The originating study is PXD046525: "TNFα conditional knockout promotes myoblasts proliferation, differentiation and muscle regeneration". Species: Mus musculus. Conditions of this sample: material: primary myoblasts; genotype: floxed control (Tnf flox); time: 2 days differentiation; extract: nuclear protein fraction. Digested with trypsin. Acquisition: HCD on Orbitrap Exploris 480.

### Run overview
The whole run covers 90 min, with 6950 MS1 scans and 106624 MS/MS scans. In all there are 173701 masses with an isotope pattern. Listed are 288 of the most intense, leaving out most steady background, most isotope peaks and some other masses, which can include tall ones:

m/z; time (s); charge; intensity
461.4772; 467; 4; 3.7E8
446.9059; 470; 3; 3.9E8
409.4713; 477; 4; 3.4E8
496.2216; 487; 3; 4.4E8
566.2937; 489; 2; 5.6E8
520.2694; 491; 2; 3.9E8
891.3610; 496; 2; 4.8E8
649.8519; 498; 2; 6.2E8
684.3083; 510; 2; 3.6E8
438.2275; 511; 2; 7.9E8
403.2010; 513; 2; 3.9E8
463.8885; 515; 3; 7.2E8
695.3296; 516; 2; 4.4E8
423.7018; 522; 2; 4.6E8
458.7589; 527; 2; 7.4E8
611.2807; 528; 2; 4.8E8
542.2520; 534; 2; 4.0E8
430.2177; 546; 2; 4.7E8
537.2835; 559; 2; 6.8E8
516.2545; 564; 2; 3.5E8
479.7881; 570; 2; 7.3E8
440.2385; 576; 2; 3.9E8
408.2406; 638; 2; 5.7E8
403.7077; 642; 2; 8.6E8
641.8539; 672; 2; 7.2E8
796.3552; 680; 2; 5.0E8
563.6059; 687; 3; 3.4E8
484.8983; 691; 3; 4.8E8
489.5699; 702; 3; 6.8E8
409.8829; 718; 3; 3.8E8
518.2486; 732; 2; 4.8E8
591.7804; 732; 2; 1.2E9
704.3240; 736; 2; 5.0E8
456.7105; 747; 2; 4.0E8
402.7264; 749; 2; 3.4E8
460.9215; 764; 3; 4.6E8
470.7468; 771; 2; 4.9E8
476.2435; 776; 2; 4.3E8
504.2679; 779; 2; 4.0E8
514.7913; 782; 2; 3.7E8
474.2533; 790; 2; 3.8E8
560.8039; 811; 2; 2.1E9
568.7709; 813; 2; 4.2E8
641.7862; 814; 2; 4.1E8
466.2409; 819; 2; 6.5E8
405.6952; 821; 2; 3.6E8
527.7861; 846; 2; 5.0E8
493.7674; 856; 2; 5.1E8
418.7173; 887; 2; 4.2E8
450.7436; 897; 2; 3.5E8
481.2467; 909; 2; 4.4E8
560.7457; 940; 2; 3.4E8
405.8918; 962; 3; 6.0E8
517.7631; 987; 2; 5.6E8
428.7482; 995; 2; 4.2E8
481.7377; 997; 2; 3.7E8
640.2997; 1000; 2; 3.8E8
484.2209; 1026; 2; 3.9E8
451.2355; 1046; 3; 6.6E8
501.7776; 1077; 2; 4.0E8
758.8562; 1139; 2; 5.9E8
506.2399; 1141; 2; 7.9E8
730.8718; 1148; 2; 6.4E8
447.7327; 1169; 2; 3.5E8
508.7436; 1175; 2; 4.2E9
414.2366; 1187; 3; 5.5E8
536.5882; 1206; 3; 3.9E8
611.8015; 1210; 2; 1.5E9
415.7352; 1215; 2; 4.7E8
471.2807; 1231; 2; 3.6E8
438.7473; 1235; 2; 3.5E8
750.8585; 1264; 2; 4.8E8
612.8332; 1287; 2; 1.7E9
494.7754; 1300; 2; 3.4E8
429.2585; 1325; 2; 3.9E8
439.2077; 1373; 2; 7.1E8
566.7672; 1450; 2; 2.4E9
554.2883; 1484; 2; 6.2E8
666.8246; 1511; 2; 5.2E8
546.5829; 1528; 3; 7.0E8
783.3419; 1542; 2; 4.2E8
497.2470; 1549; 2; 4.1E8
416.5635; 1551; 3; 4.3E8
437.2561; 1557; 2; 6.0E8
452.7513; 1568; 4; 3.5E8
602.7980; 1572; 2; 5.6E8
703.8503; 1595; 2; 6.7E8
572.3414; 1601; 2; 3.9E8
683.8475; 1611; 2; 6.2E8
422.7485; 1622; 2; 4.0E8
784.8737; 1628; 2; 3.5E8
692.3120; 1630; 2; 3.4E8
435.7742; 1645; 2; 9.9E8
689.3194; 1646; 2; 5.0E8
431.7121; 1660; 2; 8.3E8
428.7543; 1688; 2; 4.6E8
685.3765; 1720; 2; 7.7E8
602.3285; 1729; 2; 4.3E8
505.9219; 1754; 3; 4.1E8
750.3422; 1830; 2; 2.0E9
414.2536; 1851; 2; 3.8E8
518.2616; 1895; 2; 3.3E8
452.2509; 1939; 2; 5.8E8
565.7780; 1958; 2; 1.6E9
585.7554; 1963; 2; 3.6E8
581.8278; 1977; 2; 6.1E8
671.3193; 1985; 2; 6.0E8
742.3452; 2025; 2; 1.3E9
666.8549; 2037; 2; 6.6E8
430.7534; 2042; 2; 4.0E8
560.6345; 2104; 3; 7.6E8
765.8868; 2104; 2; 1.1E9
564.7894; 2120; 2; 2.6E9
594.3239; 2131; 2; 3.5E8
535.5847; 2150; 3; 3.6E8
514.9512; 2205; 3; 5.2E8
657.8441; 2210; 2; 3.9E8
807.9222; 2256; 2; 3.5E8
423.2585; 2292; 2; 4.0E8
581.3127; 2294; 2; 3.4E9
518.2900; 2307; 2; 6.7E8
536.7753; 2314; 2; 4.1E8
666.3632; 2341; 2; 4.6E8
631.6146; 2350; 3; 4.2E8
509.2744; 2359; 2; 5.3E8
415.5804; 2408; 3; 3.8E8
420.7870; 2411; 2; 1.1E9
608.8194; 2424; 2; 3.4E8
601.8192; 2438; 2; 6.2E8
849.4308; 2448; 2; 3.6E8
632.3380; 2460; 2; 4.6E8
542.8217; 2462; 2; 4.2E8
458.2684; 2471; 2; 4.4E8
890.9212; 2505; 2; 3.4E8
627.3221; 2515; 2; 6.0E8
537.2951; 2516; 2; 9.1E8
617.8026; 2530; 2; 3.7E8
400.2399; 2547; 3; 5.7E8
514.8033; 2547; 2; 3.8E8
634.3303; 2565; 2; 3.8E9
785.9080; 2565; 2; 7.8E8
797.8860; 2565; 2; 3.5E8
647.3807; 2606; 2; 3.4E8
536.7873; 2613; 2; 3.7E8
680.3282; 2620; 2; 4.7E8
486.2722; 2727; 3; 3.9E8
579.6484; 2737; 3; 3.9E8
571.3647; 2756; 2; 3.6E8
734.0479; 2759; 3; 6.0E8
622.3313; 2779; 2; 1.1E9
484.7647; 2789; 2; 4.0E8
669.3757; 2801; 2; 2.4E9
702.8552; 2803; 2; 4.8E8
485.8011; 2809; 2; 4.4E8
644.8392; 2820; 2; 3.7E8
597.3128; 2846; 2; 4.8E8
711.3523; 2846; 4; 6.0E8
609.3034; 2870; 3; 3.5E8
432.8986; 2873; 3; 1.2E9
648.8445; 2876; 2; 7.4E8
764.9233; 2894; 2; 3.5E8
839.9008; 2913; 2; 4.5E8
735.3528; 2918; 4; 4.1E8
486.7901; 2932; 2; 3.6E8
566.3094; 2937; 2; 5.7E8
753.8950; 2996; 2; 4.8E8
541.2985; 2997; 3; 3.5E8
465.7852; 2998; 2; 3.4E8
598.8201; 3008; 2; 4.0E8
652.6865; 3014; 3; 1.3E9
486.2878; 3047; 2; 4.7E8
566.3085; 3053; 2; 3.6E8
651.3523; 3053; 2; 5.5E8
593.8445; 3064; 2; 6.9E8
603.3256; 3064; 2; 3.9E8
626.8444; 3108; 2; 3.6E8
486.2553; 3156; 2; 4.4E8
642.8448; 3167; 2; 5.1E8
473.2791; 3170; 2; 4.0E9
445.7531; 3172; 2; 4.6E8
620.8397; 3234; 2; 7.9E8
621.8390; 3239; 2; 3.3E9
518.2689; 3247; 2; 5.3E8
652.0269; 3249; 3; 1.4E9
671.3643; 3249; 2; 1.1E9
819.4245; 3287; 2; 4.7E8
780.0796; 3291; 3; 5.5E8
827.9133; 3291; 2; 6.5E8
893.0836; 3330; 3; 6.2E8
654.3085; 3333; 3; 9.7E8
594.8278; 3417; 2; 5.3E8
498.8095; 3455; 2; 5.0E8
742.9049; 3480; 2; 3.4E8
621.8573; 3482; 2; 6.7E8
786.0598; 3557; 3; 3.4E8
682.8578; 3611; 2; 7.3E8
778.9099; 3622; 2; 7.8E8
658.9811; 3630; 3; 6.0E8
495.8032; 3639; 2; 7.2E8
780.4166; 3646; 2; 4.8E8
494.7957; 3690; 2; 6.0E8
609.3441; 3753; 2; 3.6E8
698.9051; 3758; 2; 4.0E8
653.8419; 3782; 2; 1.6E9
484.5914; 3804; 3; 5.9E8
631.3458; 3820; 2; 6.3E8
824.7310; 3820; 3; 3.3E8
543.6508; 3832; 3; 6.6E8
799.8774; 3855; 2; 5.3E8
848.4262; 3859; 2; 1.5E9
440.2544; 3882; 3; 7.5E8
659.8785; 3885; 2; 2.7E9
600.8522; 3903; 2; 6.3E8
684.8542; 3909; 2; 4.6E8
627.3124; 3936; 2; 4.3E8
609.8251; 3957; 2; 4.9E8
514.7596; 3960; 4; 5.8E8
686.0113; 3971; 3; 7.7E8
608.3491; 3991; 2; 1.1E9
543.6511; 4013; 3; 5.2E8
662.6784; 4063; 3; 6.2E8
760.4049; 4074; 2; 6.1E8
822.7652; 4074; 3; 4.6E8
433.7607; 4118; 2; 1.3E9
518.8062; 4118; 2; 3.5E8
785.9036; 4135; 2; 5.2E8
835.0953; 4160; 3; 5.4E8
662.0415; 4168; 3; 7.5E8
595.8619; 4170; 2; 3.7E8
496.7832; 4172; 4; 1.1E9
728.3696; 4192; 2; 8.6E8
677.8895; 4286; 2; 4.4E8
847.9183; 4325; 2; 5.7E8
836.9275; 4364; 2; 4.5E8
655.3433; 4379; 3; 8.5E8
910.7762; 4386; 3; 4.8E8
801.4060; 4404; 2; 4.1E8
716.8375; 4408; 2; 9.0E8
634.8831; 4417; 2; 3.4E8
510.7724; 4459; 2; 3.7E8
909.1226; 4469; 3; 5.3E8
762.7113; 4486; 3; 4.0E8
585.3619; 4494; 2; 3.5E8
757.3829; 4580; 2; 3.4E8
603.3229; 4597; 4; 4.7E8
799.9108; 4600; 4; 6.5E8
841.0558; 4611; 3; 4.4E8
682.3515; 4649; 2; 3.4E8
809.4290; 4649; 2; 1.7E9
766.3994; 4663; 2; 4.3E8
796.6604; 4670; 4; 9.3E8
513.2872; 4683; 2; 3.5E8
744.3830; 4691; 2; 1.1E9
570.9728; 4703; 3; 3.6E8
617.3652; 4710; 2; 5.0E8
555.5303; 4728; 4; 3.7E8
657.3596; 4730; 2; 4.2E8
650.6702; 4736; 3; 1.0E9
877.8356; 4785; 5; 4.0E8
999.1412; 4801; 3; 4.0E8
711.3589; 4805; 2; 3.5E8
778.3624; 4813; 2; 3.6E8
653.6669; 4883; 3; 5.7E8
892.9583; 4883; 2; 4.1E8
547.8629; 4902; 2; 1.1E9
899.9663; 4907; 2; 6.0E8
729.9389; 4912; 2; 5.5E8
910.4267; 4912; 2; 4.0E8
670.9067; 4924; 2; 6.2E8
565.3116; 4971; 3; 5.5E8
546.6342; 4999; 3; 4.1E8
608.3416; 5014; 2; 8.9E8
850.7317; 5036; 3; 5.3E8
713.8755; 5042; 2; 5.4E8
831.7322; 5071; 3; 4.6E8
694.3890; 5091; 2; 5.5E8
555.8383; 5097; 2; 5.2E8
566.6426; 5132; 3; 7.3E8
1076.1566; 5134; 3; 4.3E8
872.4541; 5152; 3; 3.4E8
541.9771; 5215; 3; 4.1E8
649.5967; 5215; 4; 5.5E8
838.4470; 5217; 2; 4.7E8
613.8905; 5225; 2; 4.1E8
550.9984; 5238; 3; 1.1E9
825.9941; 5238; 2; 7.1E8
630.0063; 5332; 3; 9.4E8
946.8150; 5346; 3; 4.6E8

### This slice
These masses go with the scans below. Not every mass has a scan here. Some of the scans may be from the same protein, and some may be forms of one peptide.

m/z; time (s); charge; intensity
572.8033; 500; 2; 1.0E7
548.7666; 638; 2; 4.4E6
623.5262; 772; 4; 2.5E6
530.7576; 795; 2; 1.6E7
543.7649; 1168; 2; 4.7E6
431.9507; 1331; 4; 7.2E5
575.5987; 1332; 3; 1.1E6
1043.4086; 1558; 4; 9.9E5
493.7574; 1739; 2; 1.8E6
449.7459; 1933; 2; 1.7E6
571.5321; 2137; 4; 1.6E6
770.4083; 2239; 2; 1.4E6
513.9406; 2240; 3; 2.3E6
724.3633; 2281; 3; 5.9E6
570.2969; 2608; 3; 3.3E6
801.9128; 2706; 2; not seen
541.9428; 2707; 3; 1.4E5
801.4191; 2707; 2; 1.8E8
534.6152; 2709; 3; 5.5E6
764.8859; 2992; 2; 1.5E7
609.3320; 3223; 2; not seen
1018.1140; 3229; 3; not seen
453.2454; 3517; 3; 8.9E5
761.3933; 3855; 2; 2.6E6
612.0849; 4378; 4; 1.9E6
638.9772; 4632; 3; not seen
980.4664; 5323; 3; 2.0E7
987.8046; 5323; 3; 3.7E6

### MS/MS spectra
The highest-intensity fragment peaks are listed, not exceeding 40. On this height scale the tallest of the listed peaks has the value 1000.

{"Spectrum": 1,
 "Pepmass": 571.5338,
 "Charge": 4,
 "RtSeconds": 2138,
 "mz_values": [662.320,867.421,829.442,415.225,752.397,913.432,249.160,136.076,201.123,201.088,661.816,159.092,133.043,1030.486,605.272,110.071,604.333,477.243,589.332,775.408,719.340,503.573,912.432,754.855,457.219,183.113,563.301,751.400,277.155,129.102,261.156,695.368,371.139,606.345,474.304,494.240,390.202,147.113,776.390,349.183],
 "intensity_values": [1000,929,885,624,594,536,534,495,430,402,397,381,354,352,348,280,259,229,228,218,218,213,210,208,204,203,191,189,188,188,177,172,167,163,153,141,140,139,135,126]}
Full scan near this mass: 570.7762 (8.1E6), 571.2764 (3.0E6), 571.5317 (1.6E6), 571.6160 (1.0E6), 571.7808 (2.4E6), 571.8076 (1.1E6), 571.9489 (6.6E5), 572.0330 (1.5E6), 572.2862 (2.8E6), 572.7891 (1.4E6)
Peptide: HNGPEEASHLHLWIGQQSSR
Chance of being right: 90%
Not ruled out: none close
Source protein: Macrophage-capping protein (Capg, P24452)
Annotated peaks: y6 at 662.320, b12(2+) at 661.816, immonium W at 159.092, b11(2+) at 605.272, immonium H at 110.071, y4 at 477.243, y7 at 775.408, b13(3+) at 503.573, b13(2+) at 754.855, y3 at 349.183

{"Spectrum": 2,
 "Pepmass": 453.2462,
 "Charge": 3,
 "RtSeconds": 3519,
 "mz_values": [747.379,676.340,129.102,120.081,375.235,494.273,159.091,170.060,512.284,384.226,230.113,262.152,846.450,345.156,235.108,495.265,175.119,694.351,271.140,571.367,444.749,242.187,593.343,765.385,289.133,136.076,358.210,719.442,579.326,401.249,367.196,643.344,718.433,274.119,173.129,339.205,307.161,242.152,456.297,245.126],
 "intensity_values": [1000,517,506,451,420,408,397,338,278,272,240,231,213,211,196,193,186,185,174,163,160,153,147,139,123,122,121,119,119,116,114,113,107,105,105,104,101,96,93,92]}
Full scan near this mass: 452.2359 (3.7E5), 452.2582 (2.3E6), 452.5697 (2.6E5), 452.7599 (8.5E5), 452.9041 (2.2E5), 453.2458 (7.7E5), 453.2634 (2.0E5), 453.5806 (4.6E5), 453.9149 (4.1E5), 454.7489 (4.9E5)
Peptide: no reliable match

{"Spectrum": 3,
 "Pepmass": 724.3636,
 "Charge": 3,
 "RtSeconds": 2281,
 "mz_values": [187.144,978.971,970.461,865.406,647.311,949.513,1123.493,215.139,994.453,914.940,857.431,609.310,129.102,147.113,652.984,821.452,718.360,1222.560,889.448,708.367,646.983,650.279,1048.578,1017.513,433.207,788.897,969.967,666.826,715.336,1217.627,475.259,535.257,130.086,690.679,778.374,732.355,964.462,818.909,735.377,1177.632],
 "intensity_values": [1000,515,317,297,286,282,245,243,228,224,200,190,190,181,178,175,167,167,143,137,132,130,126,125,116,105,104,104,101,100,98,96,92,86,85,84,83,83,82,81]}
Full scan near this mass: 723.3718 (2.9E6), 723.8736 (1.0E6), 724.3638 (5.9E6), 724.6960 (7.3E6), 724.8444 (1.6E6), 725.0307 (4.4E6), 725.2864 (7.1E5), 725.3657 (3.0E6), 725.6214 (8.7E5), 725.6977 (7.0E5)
Peptide: TIQDHLLQVEESKDQMEK
Chance of being right: 99%
Not ruled out: none close
Source protein: Nucleoprotein TPR (Tpr, F6ZDS4)
Annotated peaks: a2 at 187.144, y16(2+) at 978.971, y16-NH3(2+) at 970.461, y7 at 865.406, b8 at 949.513, y9 at 1123.493, b2 at 215.139, y8 at 994.453, y15(2+) at 914.940, y14(2+) at 857.431, y1-H2O at 129.102, y1 at 147.113, y16(3+) at 652.984, b7 at 821.452, prec-H2O(3+) at 718.360, y10 at 1222.560, b6 at 708.367, y5 at 650.279, b9 at 1048.578, y7(2+) at 433.207, y13(2+) at 788.897, y16-H2O(2+) at 969.967, b8(2+) at 475.259, y4 at 535.257, y1-NH3 at 130.086, y17(3+) at 690.679, y6 at 778.374, y12(2+) at 732.355, b14(2+) at 818.909, b10 at 1177.632

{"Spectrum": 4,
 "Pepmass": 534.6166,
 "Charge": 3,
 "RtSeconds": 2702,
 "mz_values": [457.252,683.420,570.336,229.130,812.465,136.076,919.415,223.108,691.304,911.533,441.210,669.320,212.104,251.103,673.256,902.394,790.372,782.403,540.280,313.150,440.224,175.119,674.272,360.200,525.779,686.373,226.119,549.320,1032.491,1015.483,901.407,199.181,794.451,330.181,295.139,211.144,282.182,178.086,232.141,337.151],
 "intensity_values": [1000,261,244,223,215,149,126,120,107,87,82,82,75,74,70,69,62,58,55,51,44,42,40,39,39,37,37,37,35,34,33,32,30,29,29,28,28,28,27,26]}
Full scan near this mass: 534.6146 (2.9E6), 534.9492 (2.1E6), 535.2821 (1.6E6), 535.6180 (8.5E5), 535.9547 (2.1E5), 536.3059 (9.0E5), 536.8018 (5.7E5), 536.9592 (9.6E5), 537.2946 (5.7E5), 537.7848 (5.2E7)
Peptide: YSPNTQVEILPQGR
Chance of being right: 99%
Not ruled out: none close
Source protein: Macrophage-capping protein (Capg, P24452)
Annotated peaks: y4 at 457.252, y6 at 683.420, y5 at 570.336, y4(2+) at 229.130, y7 at 812.465, immonium Y at 136.076, b8 at 919.415, a2 at 223.108, b6 at 691.304, y8 at 911.533, PNTQ internal at 441.210, PNTQVE internal at 669.320, PN internal at 212.104, b2 at 251.103, b8-NH3 at 902.394, b7 at 790.372, PNTQV internal at 540.280, PNT internal at 313.150, y4-NH3 at 440.224, y1 at 175.119, b6-NH3 at 674.272, y3 at 360.200, PQ internal at 226.119, b9 at 1032.491, b9-NH3 at 1015.483, b8-H2O at 901.407, y7-H2O at 794.451, PNT-H2O internal at 295.139, LP internal at 211.144, y2 at 232.141

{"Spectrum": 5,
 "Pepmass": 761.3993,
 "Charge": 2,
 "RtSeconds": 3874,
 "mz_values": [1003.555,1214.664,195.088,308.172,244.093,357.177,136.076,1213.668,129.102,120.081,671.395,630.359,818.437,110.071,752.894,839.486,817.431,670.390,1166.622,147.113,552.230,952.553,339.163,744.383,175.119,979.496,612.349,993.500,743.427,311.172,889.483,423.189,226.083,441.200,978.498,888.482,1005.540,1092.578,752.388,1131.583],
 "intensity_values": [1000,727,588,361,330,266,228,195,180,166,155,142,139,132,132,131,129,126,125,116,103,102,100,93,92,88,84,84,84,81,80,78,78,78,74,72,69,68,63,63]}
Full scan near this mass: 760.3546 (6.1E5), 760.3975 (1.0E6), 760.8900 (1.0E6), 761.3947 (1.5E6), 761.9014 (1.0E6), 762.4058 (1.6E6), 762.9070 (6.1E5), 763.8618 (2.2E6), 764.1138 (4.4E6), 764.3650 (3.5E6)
Peptide: [Gln->pyro-Glu]-QLDTEINLHLNTK
Chance of being right: 90%
Not ruled out: none close
Source protein: Nucleoprotein TPR (Tpr, F6ZDS4)
Annotated peaks: y1-H2O at 129.102, immonium H at 110.071, prec-NH3(2+) at 752.894, y7 at 839.486, y1 at 147.113, b5-H2O at 552.230, y8 at 952.553, y5 at 612.349, b4-H2O at 423.189, b4 at 441.200

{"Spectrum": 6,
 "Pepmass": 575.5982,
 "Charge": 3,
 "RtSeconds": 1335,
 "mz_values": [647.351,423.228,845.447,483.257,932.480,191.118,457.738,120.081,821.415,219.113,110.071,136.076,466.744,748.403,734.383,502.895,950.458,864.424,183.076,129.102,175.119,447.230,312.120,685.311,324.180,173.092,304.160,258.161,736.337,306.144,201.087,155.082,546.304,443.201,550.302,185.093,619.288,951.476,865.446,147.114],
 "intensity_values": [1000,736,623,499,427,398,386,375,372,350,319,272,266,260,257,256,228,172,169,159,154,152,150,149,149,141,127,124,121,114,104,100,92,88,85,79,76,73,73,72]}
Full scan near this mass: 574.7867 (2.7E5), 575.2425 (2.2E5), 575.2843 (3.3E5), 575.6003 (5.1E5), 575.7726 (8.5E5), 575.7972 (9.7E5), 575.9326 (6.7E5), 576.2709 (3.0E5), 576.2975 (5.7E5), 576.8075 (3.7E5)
Peptide: FAHGNAELHEWEER
Chance of being right: 90%
Not ruled out: none close
Source protein: C3H1-type domain-containing protein (Zc3h7a, Q3UBH9)
Annotated peaks: a2 at 191.118, immonium F at 120.081, b2 at 219.113, immonium H at 110.071, y12(3+) at 502.895, y1 at 175.119, y11(2+) at 685.311, y2 at 304.160, y6(2+) at 443.201, y4 at 619.288
Likely interfering peptide: AFSPTTVNTGR, 2+, precursor 575.80. Ions: b3 at 306.144, y4 at 447.230, y5 at 546.304, y6 at 647.351, y8 at 845.447, y9 at 932.480

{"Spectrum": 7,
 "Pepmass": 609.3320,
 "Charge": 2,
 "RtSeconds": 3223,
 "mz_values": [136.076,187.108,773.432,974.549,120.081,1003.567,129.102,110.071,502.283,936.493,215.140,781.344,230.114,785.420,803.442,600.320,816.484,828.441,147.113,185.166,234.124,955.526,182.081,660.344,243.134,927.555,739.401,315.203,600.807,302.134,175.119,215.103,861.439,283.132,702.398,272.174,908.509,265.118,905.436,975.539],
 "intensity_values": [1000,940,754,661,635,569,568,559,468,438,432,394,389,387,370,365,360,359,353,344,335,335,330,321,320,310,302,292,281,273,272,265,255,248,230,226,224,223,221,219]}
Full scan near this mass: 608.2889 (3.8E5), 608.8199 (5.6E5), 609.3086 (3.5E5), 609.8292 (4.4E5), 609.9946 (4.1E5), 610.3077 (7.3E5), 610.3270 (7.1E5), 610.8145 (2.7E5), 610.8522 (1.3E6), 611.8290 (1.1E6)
Peptide: none found

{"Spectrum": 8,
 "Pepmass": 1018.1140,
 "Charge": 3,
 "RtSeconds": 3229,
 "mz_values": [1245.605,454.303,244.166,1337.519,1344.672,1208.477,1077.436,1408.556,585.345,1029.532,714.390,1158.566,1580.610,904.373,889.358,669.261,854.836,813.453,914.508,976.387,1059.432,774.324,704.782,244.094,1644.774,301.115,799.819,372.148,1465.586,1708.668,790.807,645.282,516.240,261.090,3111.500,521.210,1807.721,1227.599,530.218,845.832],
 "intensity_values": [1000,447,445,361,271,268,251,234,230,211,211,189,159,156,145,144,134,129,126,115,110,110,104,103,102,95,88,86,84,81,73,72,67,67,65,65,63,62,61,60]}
Peptide: TREEEEDSTMEAGDQVSEDTVEMPLPK
Chance of being right: 99%
Not ruled out: none close
Source protein: Nucleoprotein TPR (Tpr, F6ZDS4)
Annotated peaks: y11 at 1245.605, y4 at 454.303, y2 at 244.166, b11 at 1337.519, y12 at 1344.672, b10 at 1208.477, b9 at 1077.436, b12 at 1408.556, y5 at 585.345, y9 at 1029.532, y6 at 714.390, y10 at 1158.566, b14 at 1580.610, b16(2+) at 904.373, b7 at 889.358, b11(2+) at 669.261, b15(2+) at 854.836, y7 at 813.453, y8 at 914.508, b8 at 976.387, b9-H2O at 1059.432, b6 at 774.324, b12(2+) at 704.782, DQ internal at 244.094, y15 at 1644.774, GDQ internal at 301.115, b13 at 1465.586, b15 at 1708.668, b14(2+) at 790.807, b5 at 645.282, b4 at 516.240, ME internal at 261.090, b16 at 1807.721, y11-H2O at 1227.599, b9-H2O(2+) at 530.218, b15-H2O(2+) at 845.832

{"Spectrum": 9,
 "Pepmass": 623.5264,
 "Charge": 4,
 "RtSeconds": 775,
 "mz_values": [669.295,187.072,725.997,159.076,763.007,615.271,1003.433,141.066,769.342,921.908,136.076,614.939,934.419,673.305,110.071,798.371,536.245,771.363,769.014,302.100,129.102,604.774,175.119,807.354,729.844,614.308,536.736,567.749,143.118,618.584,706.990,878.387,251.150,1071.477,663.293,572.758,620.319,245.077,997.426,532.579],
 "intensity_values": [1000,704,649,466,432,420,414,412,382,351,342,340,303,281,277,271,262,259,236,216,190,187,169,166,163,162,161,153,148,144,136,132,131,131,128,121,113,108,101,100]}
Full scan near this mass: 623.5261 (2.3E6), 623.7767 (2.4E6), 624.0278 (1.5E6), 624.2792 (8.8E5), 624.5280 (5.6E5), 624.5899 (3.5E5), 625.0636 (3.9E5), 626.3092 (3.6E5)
Peptide: ADEGIYSC[Carbamidomethyl]HLHHHYC[Carbamidomethyl]GLHER
Chance of being right: 99%
Not ruled out: none close
Source protein: Matrix remodeling-associated protein 8 (Mxra8, Q9DBV4)
Annotated peaks: y15(3+) at 669.295, b2 at 187.072, y17(3+) at 725.997, a2 at 159.076, y14(3+) 13C at 615.271, y15(2+) at 1003.433, y18(3+) 13C at 769.342, y14(2+) at 921.908, immonium Y at 136.076, y14(3+) at 614.939, y7 at 934.419, y10(2+) at 673.305, immonium H at 110.071, y12(2+) at 798.371, y8(2+) at 536.245, y6 at 771.363, y18(3+) at 769.014, DEG internal at 302.100, y9(2+) at 604.774, y1 at 175.119, y19(3+) at 807.354, y11(2+) at 729.844, y16(3+) at 706.990, y13(2+) at 878.387, HL internal at 251.150, y8 at 1071.477, DE internal at 245.077, y12(3+) at 532.579

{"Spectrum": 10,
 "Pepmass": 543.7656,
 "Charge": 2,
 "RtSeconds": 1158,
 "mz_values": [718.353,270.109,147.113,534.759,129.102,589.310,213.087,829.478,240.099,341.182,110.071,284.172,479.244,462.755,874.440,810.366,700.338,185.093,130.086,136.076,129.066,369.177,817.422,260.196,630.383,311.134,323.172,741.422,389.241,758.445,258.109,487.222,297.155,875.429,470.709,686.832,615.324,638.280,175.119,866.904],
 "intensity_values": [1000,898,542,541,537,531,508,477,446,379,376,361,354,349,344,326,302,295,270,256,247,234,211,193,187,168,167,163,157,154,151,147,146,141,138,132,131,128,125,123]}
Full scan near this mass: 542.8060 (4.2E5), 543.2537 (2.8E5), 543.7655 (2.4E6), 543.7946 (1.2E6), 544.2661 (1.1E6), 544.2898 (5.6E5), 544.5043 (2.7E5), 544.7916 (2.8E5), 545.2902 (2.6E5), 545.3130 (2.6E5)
Peptide: [Delta:H(2)C(2)]-EGGVESAFHK
Chance of being right: 70%
Not ruled out: none close
Source protein: Macrophage-capping protein (Capg, P24452), if the peptide is right
Annotated peaks: y6 at 718.353, b3 at 270.109, y1 at 147.113, prec-H2O(2+) at 534.759, y1-H2O at 129.102, y5 at 589.310, b2 at 213.087, a4 at 341.182, immonium H at 110.071, y2 at 284.172, y8 at 874.440, y6-H2O at 700.338, a2 at 185.093, y1-NH3 at 130.086, b4 at 369.177, y7 at 817.422, b9(2+) at 470.709, b7-H2O at 638.280

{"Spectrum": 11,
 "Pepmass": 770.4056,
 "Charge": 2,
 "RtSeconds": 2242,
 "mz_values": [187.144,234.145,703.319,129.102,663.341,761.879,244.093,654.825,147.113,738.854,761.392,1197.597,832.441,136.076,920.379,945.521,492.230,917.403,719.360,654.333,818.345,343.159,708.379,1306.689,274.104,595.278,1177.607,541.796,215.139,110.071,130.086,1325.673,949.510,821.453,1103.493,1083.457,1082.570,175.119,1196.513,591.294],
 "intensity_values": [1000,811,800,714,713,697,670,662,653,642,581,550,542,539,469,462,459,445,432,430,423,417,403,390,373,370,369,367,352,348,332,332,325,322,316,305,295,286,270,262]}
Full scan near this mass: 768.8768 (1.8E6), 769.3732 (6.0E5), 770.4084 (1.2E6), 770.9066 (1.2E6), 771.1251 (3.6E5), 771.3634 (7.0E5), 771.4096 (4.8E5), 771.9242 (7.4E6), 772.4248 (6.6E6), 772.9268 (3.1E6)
Against scan 3, the neutral mass is about 631.27 Da lighter. The peaks in common include scan 3's b2, b6, b7, b8, b10 and y1. Moved by the same mass, divided by the ion's charge: scan 3's y9 to 492.230 (y4 here), y10 to 591.294 (y5 here), y14(2+) to 541.796 (y9(2+) here), y16(2+) to 663.341 (y11(2+) here).
Peptide: TIQDHLLQVEESK
Chance of being right: 99%
Not ruled out: none close
Source protein: Nucleoprotein TPR (Tpr, F6ZDS4)
Annotated peaks: a2 at 187.144, y2 at 234.145, y1-H2O at 129.102, y11(2+) at 663.341, prec-NH3(2+) at 761.879, QD internal at 244.093, y11-NH3(2+) at 654.825, y1 at 147.113, prec-H2O(2+) at 761.392, y10 at 1197.597, y7 at 832.441, y8 at 945.521, y4 at 492.230, y6 at 719.360, y11-H2O(2+) at 654.333, b6 at 708.379, b11 at 1306.689, b5 at 595.278, b10 at 1177.607, y9(2+) at 541.796, b2 at 215.139, immonium H at 110.071, y1-NH3 at 130.086, y11 at 1325.673, b8 at 949.510, b7 at 821.453, y9 at 1082.570, y5 at 591.294

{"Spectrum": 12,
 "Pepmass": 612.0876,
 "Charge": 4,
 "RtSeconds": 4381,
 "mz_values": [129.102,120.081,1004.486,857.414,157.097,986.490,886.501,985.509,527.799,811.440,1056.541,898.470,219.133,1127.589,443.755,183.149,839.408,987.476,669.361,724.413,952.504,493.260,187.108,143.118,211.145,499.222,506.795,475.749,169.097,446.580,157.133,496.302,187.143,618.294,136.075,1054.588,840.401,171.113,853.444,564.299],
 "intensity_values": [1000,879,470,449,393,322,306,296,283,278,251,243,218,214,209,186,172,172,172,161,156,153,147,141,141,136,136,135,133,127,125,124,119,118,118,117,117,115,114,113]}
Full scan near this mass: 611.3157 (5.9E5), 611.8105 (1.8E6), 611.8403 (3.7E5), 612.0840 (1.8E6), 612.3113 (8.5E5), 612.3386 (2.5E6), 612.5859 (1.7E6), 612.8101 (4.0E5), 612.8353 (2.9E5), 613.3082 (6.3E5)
Peptide: GVVSVDISHTLPIAASSSLDAHIR
Chance of being right: 90%
Not ruled out: none close
Source protein: Superkiller complex protein 8 (Skic8, Q9ERF3)
Annotated peaks: a2 at 129.102, b2 at 157.097, y9 at 985.509, y7 at 811.440, y10 at 1056.541, y8 at 898.470, y11 at 1127.589, y13(2+) at 669.361, y6 at 724.413, y9(2+) at 493.260, y13(3+) at 446.580, y4 at 496.302, y11(2+) at 564.299

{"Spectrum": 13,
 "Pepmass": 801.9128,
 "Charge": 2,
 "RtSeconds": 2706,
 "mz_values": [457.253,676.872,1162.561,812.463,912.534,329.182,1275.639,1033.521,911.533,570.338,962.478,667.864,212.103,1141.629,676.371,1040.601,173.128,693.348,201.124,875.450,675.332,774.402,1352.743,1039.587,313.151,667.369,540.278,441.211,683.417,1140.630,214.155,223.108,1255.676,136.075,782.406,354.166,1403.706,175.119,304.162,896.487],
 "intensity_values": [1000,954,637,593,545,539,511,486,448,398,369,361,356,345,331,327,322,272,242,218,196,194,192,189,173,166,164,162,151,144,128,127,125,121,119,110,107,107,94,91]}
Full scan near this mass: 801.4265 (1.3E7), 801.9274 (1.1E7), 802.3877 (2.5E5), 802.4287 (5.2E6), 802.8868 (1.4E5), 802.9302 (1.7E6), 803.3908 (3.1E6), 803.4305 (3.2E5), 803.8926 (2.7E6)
Relative to scan 4, the neutral mass is about 0.98 Da heavier. The peaks in common include scan 4's y1, y4, y5, y6, y7 and y8.
Peptide: YSPN[Deamidated]TQVEILPQGR
Chance of being right: 95%
Not ruled out: none close
Source protein: Macrophage-capping protein (Capg, P24452)
Annotated peaks: y4 at 457.253, y12(2+) at 676.872, y7 at 812.463, TQV internal at 329.182, y8 at 911.533, y5 at 570.338, y12-H2O(2+) at 667.864, y12 at 1352.743, y9 at 1039.587, y6 at 683.417, y10 at 1140.630, a2 at 223.108, y11 at 1255.676, immonium Y at 136.075, y1 at 175.119

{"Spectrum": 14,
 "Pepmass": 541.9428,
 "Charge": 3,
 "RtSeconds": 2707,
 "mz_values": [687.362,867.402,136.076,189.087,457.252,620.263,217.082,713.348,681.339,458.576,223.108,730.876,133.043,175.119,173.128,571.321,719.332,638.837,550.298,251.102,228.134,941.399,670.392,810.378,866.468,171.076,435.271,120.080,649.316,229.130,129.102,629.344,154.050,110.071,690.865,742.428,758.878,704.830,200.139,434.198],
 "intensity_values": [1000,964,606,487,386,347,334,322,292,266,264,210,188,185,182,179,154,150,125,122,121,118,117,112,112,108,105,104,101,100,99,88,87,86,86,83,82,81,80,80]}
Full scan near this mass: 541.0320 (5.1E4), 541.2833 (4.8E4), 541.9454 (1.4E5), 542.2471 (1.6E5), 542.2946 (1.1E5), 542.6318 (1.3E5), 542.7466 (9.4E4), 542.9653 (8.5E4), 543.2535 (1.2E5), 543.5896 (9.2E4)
Peptide: YSPNTQVEILPQGR with a sodium ion in place of a proton (+21.982 Da) (unlocalised)
Chance of being right: 40%
Not ruled out: none close
Source protein: Macrophage-capping protein (Capg, P24452), if the peptide is right
Annotated peaks: y12(2+) at 687.362, immonium Y at 136.076, y4 at 457.252, y12(3+) at 458.576, a2 at 223.108, y13(2+) at 730.876, y1 at 175.119, y11(2+) at 638.837, b2 at 251.102, b8 at 941.399, y4(2+) at 229.130

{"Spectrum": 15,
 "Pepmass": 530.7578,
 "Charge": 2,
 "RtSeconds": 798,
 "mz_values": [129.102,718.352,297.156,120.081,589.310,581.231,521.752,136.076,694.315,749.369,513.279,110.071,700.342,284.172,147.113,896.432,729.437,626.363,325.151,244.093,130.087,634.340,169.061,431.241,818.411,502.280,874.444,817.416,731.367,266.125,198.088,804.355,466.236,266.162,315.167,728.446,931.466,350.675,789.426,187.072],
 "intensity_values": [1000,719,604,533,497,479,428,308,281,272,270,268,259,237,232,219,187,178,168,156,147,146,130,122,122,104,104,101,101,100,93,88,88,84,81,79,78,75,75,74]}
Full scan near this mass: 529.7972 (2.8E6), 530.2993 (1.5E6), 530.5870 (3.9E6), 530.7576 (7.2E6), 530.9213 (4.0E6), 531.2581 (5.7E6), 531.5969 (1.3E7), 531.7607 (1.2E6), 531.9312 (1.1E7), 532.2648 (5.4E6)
Peptide: EGGVESAFHK
Chance of being right: 99%
Not ruled out: none close
Source protein: Macrophage-capping protein (Capg, P24452)
Annotated peaks: y1-H2O at 129.102, y6 at 718.352, immonium F at 120.081, y5 at 589.310, prec-H2O(2+) at 521.752, immonium H at 110.071, y6-H2O at 700.342, y2 at 284.172, y1 at 147.113, b4-H2O at 325.151, b3 at 244.093, y1-NH3 at 130.087, b2-H2O at 169.061, y3 at 431.241, y4 at 502.280, y8 at 874.444, y7 at 817.416, y9(2+) at 466.236, y2-H2O at 266.162, y9 at 931.466, y6-H2O(2+) at 350.675, b2 at 187.072
Likely interfering peptide: HQEGEIFDTEKEK, 3+, precursor 530.59. Ions: b2 at 266.125, b5 at 581.231, y5 at 634.340, b6 at 694.315, y6 at 749.369, y7 at 896.432

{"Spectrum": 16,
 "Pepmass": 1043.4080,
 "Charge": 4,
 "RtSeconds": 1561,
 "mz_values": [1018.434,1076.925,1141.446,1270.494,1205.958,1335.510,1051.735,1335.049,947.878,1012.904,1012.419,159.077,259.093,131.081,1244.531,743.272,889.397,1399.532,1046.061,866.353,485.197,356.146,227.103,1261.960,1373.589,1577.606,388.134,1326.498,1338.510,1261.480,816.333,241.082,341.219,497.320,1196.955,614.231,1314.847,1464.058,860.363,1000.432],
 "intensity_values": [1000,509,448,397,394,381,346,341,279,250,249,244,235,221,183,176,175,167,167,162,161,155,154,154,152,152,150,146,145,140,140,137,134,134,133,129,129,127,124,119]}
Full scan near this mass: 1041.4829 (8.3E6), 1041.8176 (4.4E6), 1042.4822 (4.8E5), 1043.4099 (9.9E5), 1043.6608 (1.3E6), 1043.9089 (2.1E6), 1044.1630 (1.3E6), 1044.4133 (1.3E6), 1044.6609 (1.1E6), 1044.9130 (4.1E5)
Peptide: SAAGSEKEEEPEEEEEEEEEYDEEEEEEDDDRPPK
Chance of being right: 90%
Not ruled out: none close
Source protein: Transcription elongation factor SPT5 (Supt5h, O55201)
Annotated peaks: b10 at 1018.434, y17(2+) at 1076.925, y18(2+) at 1141.446, y20(2+) at 1270.494, y19(2+) at 1205.958, y25(3+) at 1051.735, y15(2+) at 947.878, b2 at 159.077, EE internal at 259.093, a2 at 131.081, b12 at 1244.531, PEEEEE internal at 743.272, b9 at 889.397, y22(2+) at 1399.532, y14(2+) at 866.353, b6-H2O at 485.197, EEP internal at 356.146, EP internal at 227.103, y20-NH3(2+) at 1261.960, b13 at 1373.589, EEE internal at 388.134, y21-NH3(2+) at 1326.498, y20-H2O(2+) at 1261.480, b15(2+) at 816.333, EE-H2O internal at 241.082, y3 at 341.219, y4 at 497.320, y19-H2O(2+) at 1196.955, PEEEE internal at 614.231, y23(2+) at 1464.058, b10-H2O at 1000.432

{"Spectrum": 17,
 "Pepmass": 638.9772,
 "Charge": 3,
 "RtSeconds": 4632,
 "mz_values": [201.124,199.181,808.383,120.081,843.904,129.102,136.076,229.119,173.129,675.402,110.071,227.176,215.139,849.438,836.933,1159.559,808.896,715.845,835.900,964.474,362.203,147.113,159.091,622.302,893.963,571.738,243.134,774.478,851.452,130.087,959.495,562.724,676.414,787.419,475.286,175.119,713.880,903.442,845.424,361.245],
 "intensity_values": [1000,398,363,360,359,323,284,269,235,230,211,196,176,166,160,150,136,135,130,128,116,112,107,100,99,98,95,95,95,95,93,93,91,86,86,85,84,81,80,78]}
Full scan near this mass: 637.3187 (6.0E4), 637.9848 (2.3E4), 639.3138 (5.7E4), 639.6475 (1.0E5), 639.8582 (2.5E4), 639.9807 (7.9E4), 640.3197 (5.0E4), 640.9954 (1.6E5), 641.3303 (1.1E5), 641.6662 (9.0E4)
Peptide: DLAGQLTDHDWNLFNR
Chance of being right: 90%
Not ruled out: none close
Source protein: Rap guanine nucleotide exchange factor 3 (Rapgef3, Q8VCC8)
Annotated peaks: a2 at 201.124, y13(2+) at 808.383, immonium F at 120.081, y14(2+) at 843.904, b2 at 229.119, immonium H at 110.071, LT internal at 215.139, y6 at 849.438, y11(2+) at 715.845, y7 at 964.474, immonium W at 159.091, y1 at 175.119
Likely interfering peptide: IILDGLDADNTVTVIAGSK, 3+, precursor 639.02. Ions: y1 at 147.113, b2 at 227.176, y4 at 362.203, y5 at 475.286, y7 at 675.402, y8 at 774.478

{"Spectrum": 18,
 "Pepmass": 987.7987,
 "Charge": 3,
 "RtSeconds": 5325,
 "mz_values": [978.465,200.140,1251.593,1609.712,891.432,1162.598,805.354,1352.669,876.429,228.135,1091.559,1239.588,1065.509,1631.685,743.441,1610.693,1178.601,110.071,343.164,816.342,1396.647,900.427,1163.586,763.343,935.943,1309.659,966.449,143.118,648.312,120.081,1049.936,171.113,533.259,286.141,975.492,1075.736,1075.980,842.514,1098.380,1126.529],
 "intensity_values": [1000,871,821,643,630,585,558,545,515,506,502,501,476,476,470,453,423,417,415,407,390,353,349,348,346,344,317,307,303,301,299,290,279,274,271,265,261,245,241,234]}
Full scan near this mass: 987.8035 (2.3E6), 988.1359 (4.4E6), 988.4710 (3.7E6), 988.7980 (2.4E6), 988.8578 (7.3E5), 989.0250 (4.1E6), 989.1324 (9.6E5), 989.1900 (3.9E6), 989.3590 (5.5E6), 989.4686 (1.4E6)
Peptide: unassigned

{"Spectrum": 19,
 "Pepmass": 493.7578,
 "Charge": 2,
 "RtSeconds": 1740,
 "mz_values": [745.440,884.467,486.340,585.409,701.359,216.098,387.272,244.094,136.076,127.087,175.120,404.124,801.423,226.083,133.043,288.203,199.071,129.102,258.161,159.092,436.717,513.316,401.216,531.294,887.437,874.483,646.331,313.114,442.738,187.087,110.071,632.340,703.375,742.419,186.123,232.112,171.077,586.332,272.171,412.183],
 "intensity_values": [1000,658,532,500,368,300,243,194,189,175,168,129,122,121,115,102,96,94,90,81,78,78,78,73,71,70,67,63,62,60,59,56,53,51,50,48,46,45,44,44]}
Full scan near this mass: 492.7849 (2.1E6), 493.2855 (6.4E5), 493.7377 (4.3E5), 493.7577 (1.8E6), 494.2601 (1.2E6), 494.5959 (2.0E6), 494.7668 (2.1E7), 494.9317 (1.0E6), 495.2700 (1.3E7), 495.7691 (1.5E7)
Peptide: GQPADVFPR
Chance of being right: 90%
Not ruled out: none close
Source protein: Cryptochrome-2 (Cry2, Q9R194) (or a close relative)
Annotated peaks: y1 at 175.120, y7 at 801.423, y7(2+) at 401.216, y2 at 272.171

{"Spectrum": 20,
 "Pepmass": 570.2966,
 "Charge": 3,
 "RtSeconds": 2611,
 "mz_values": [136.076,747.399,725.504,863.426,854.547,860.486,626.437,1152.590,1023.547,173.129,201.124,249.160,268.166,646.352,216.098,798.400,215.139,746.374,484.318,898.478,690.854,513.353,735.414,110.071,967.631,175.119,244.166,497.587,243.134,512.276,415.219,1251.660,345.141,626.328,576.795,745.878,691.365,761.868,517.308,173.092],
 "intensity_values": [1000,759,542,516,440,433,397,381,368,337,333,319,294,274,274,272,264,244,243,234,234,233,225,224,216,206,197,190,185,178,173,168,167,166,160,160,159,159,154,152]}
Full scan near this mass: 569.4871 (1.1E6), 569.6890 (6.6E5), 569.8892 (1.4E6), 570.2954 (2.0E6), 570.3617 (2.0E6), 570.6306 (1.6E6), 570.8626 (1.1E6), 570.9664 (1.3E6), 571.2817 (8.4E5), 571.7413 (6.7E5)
Peptide: LSQEVEYLTEDVKR
Chance of being right: 99%
Not ruled out: none close
Source protein: Nucleoprotein TPR (Tpr, F6ZDS4)
Annotated peaks: immonium Y at 136.076, y6 at 747.399, y7 at 860.486, y9 at 1152.590, y8 at 1023.547, a2 at 173.129, b2 at 201.124, y5 at 646.352, SQ internal at 216.098, y13(2+) at 798.400, LT internal at 215.139, y12-NH3(2+) at 746.374, y11(2+) at 690.854, y1 at 175.119, y8(2+) at 512.276, y10 at 1251.660, SQE internal at 345.141, y10(2+) at 626.328, y9(2+) at 576.795, y12-H2O(2+) at 745.878, y4 at 517.308
Likely interfering peptide: ATLEVILRPK, 2+, precursor 570.36. Ions: b2 at 173.092, y2 at 244.166, b4 at 415.219, y4 at 513.353, y5 at 626.437, y6 at 725.504, y7 at 854.547, y8 at 967.631

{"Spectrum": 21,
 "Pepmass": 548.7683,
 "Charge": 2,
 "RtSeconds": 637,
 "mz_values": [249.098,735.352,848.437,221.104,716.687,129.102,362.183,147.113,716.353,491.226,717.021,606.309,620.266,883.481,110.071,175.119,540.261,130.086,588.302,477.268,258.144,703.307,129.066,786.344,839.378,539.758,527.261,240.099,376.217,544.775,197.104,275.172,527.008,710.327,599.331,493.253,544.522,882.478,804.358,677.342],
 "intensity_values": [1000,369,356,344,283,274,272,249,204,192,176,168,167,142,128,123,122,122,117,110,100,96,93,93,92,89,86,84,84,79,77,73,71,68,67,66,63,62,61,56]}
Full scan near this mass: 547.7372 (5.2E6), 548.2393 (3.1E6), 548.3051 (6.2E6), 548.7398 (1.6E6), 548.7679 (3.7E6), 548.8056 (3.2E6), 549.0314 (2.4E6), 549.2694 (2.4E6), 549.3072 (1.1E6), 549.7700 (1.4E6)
Peptide: [Gln->pyro-Glu]-QHLEETTQK
Chance of being right: 99%
Not ruled out: none close
Source protein: Nucleoprotein TPR (Tpr, F6ZDS4)
Annotated peaks: b2 at 249.098, y6 at 735.352, y7 at 848.437, a2 at 221.104, y1-H2O at 129.102, b3 at 362.183, y1 at 147.113, b4 at 491.226, y5 at 606.309, b5 at 620.266, immonium H at 110.071, y1-NH3 at 130.086, y5-H2O at 588.302, y4 at 477.268, y2-NH3 at 258.144, b6-H2O at 703.307, prec-H2O(2+) at 539.758, y3 at 376.217, y2 at 275.172, y8(2+) at 493.253, b7-H2O at 804.358

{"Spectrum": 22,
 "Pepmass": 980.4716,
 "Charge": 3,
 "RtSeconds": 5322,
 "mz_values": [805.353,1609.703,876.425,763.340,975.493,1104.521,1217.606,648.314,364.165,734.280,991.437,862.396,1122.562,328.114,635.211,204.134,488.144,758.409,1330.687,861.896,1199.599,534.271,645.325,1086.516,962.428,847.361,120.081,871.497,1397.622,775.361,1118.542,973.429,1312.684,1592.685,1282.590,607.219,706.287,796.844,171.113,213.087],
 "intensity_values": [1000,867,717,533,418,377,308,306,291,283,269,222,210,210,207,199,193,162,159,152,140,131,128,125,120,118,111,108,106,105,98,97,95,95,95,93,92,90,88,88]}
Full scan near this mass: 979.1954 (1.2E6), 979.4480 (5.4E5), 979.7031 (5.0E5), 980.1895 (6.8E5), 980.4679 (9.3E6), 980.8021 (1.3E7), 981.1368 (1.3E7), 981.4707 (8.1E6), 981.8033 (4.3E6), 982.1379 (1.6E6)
Peptide: VADSSPFASELLIPDDC[Carbamidomethyl]FVLDNGLC[Carbamidomethyl]GK
Chance of being right: 99%
Not ruled out: none close
Source protein: a variant or close relative of Macrophage-capping protein (Capg, P24452)
Annotated peaks: y14(2+) at 805.353, y14 at 1609.703, y8 at 876.425, y7 at 763.340, y9 at 975.493, b11 at 1104.521, b12 at 1217.606, y6 at 648.314, y3 at 364.165, PDDC[Carbamidomethyl]FV internal at 734.280, b10 at 991.437, b9 at 862.396, y10 at 1122.562, PDD internal at 328.114, PDDC[Carbamidomethyl]F internal at 635.211, y2 at 204.134, PDDC[Carbamidomethyl] internal at 488.144, b13 at 1330.687, y15(2+) at 861.896, b12-H2O at 1199.599, y5 at 534.271, PFASEL internal at 645.325, b11-H2O at 1086.516, immonium F at 120.081, y12 at 1397.622, b8 at 775.361, y20(2+) at 1118.542, b10-H2O at 973.429, b13-H2O at 1312.684, y14-NH3 at 1592.685, y11 at 1282.590, y14-NH3(2+) at 796.844, b2 at 171.113, PD internal at 213.087

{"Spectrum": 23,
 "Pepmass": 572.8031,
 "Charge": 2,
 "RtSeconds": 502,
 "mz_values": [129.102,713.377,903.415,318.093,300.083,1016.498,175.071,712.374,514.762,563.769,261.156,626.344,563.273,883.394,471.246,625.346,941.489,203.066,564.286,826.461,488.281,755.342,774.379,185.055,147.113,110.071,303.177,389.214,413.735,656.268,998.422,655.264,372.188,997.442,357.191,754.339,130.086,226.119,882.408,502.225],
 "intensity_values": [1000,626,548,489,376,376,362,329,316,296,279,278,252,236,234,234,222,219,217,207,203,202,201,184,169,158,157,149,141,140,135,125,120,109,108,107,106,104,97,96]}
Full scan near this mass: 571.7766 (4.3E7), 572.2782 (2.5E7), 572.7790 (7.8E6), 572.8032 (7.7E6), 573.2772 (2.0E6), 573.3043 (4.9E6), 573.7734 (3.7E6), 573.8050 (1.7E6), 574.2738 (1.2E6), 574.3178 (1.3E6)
Peptide: KLENEVEQR
Chance of being right: 99%
Not ruled out: none close
Source protein: Nucleoprotein TPR (Tpr, F6ZDS4)
Annotated peaks: b6 at 713.377, y7 at 903.415, y8 at 1016.498, prec-NH3(2+) at 564.286, y6 at 774.379, y2 at 303.177, b6(2+) at 357.191
Likely interfering peptide: DSDLSHVQNK, 2+, precursor 571.78. Ions: y1 at 147.113, b2 at 203.066, y2 at 261.156, b3 at 318.093, y3 at 389.214, y4 at 488.281, b6 at 655.264, y6 at 712.374, b7 at 754.339

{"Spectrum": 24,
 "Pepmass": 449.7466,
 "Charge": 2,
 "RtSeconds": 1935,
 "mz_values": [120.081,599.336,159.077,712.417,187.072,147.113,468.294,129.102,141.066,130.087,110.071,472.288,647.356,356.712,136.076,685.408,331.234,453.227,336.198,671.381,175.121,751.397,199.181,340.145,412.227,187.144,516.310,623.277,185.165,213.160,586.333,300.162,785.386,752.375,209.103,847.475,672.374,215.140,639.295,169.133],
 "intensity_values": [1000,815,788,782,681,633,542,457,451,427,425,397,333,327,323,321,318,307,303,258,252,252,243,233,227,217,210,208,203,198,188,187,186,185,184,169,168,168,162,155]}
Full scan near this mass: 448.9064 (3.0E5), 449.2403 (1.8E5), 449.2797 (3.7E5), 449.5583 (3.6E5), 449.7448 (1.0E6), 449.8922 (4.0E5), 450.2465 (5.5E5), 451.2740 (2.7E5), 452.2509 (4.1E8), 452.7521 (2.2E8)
Peptide: no reliable match

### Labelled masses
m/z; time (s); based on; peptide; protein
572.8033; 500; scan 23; KLENEVEQR; Tpr
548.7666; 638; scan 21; [Gln->pyro-Glu]-QHLEETTQK; Tpr
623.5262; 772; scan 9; ADEGIYSC[Carbamidomethyl]HLHHHYC[Carbamidomethyl]GLHER; Mxra8
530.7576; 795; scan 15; EGGVESAFHK; Capg
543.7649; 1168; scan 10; [Delta:H(2)C(2)]-EGGVESAFHK (uncertain); Capg, if the peptide is right
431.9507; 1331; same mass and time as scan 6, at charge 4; FAHGNAELHEWEER; Zc3h7a
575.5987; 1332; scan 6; FAHGNAELHEWEER; Zc3h7a
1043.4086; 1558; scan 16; SAAGSEKEEEPEEEEEEEEEYDEEEEEEDDDRPPK; Supt5h
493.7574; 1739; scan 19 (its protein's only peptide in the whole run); GQPADVFPR; Cry2 (or a close relative) (rests on one peptide)
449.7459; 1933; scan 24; unassigned; -
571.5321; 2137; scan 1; HNGPEEASHLHLWIGQQSSR; Capg
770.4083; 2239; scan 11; TIQDHLLQVEESK; Tpr
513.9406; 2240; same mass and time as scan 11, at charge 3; TIQDHLLQVEESK; Tpr
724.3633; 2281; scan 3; TIQDHLLQVEESKDQMEK; Tpr
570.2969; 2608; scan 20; LSQEVEYLTEDVKR; Tpr
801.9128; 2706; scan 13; YSPN[Deamidated]TQVEILPQGR; Capg
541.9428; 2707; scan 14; YSPNTQVEILPQGR plus a sodium ion in place of a proton (+21.982 Da), site not determined (only a guess); Capg, if the peptide is right
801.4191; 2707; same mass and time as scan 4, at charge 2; YSPNTQVEILPQGR; Capg
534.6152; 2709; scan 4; YSPNTQVEILPQGR; Capg
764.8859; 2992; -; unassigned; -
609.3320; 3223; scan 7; unassigned; -
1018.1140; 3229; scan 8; TREEEEDSTMEAGDQVSEDTVEMPLPK; Tpr
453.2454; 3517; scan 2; unassigned; -
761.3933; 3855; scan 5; [Gln->pyro-Glu]-QLDTEINLHLNTK; Tpr
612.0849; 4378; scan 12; GVVSVDISHTLPIAASSSLDAHIR; Skic8
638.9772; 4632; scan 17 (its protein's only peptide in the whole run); DLAGQLTDHDWNLFNR; Rapgef3 (rests on one peptide)
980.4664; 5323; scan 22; VADSSPFASELLIPDDC[Carbamidomethyl]FVLDNGLC[Carbamidomethyl]GK; a variant or close relative of Capg
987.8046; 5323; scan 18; unassigned; -

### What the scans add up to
- Scans 1, 4, 13, 15 and 22: 4 peptides of Macrophage-capping protein (Capg, P24452) or of its close relatives. Scans 10 and 14 may belong here too.
- Scans 3, 5, 8, 11, 20, 21 and 23: 7 peptides of Nucleoprotein TPR (Tpr, F6ZDS4). These scans cover residues 208-221, 397-414, 928-936, 953-965, 1185-1193 and 1901-1927 of its 2431 residues.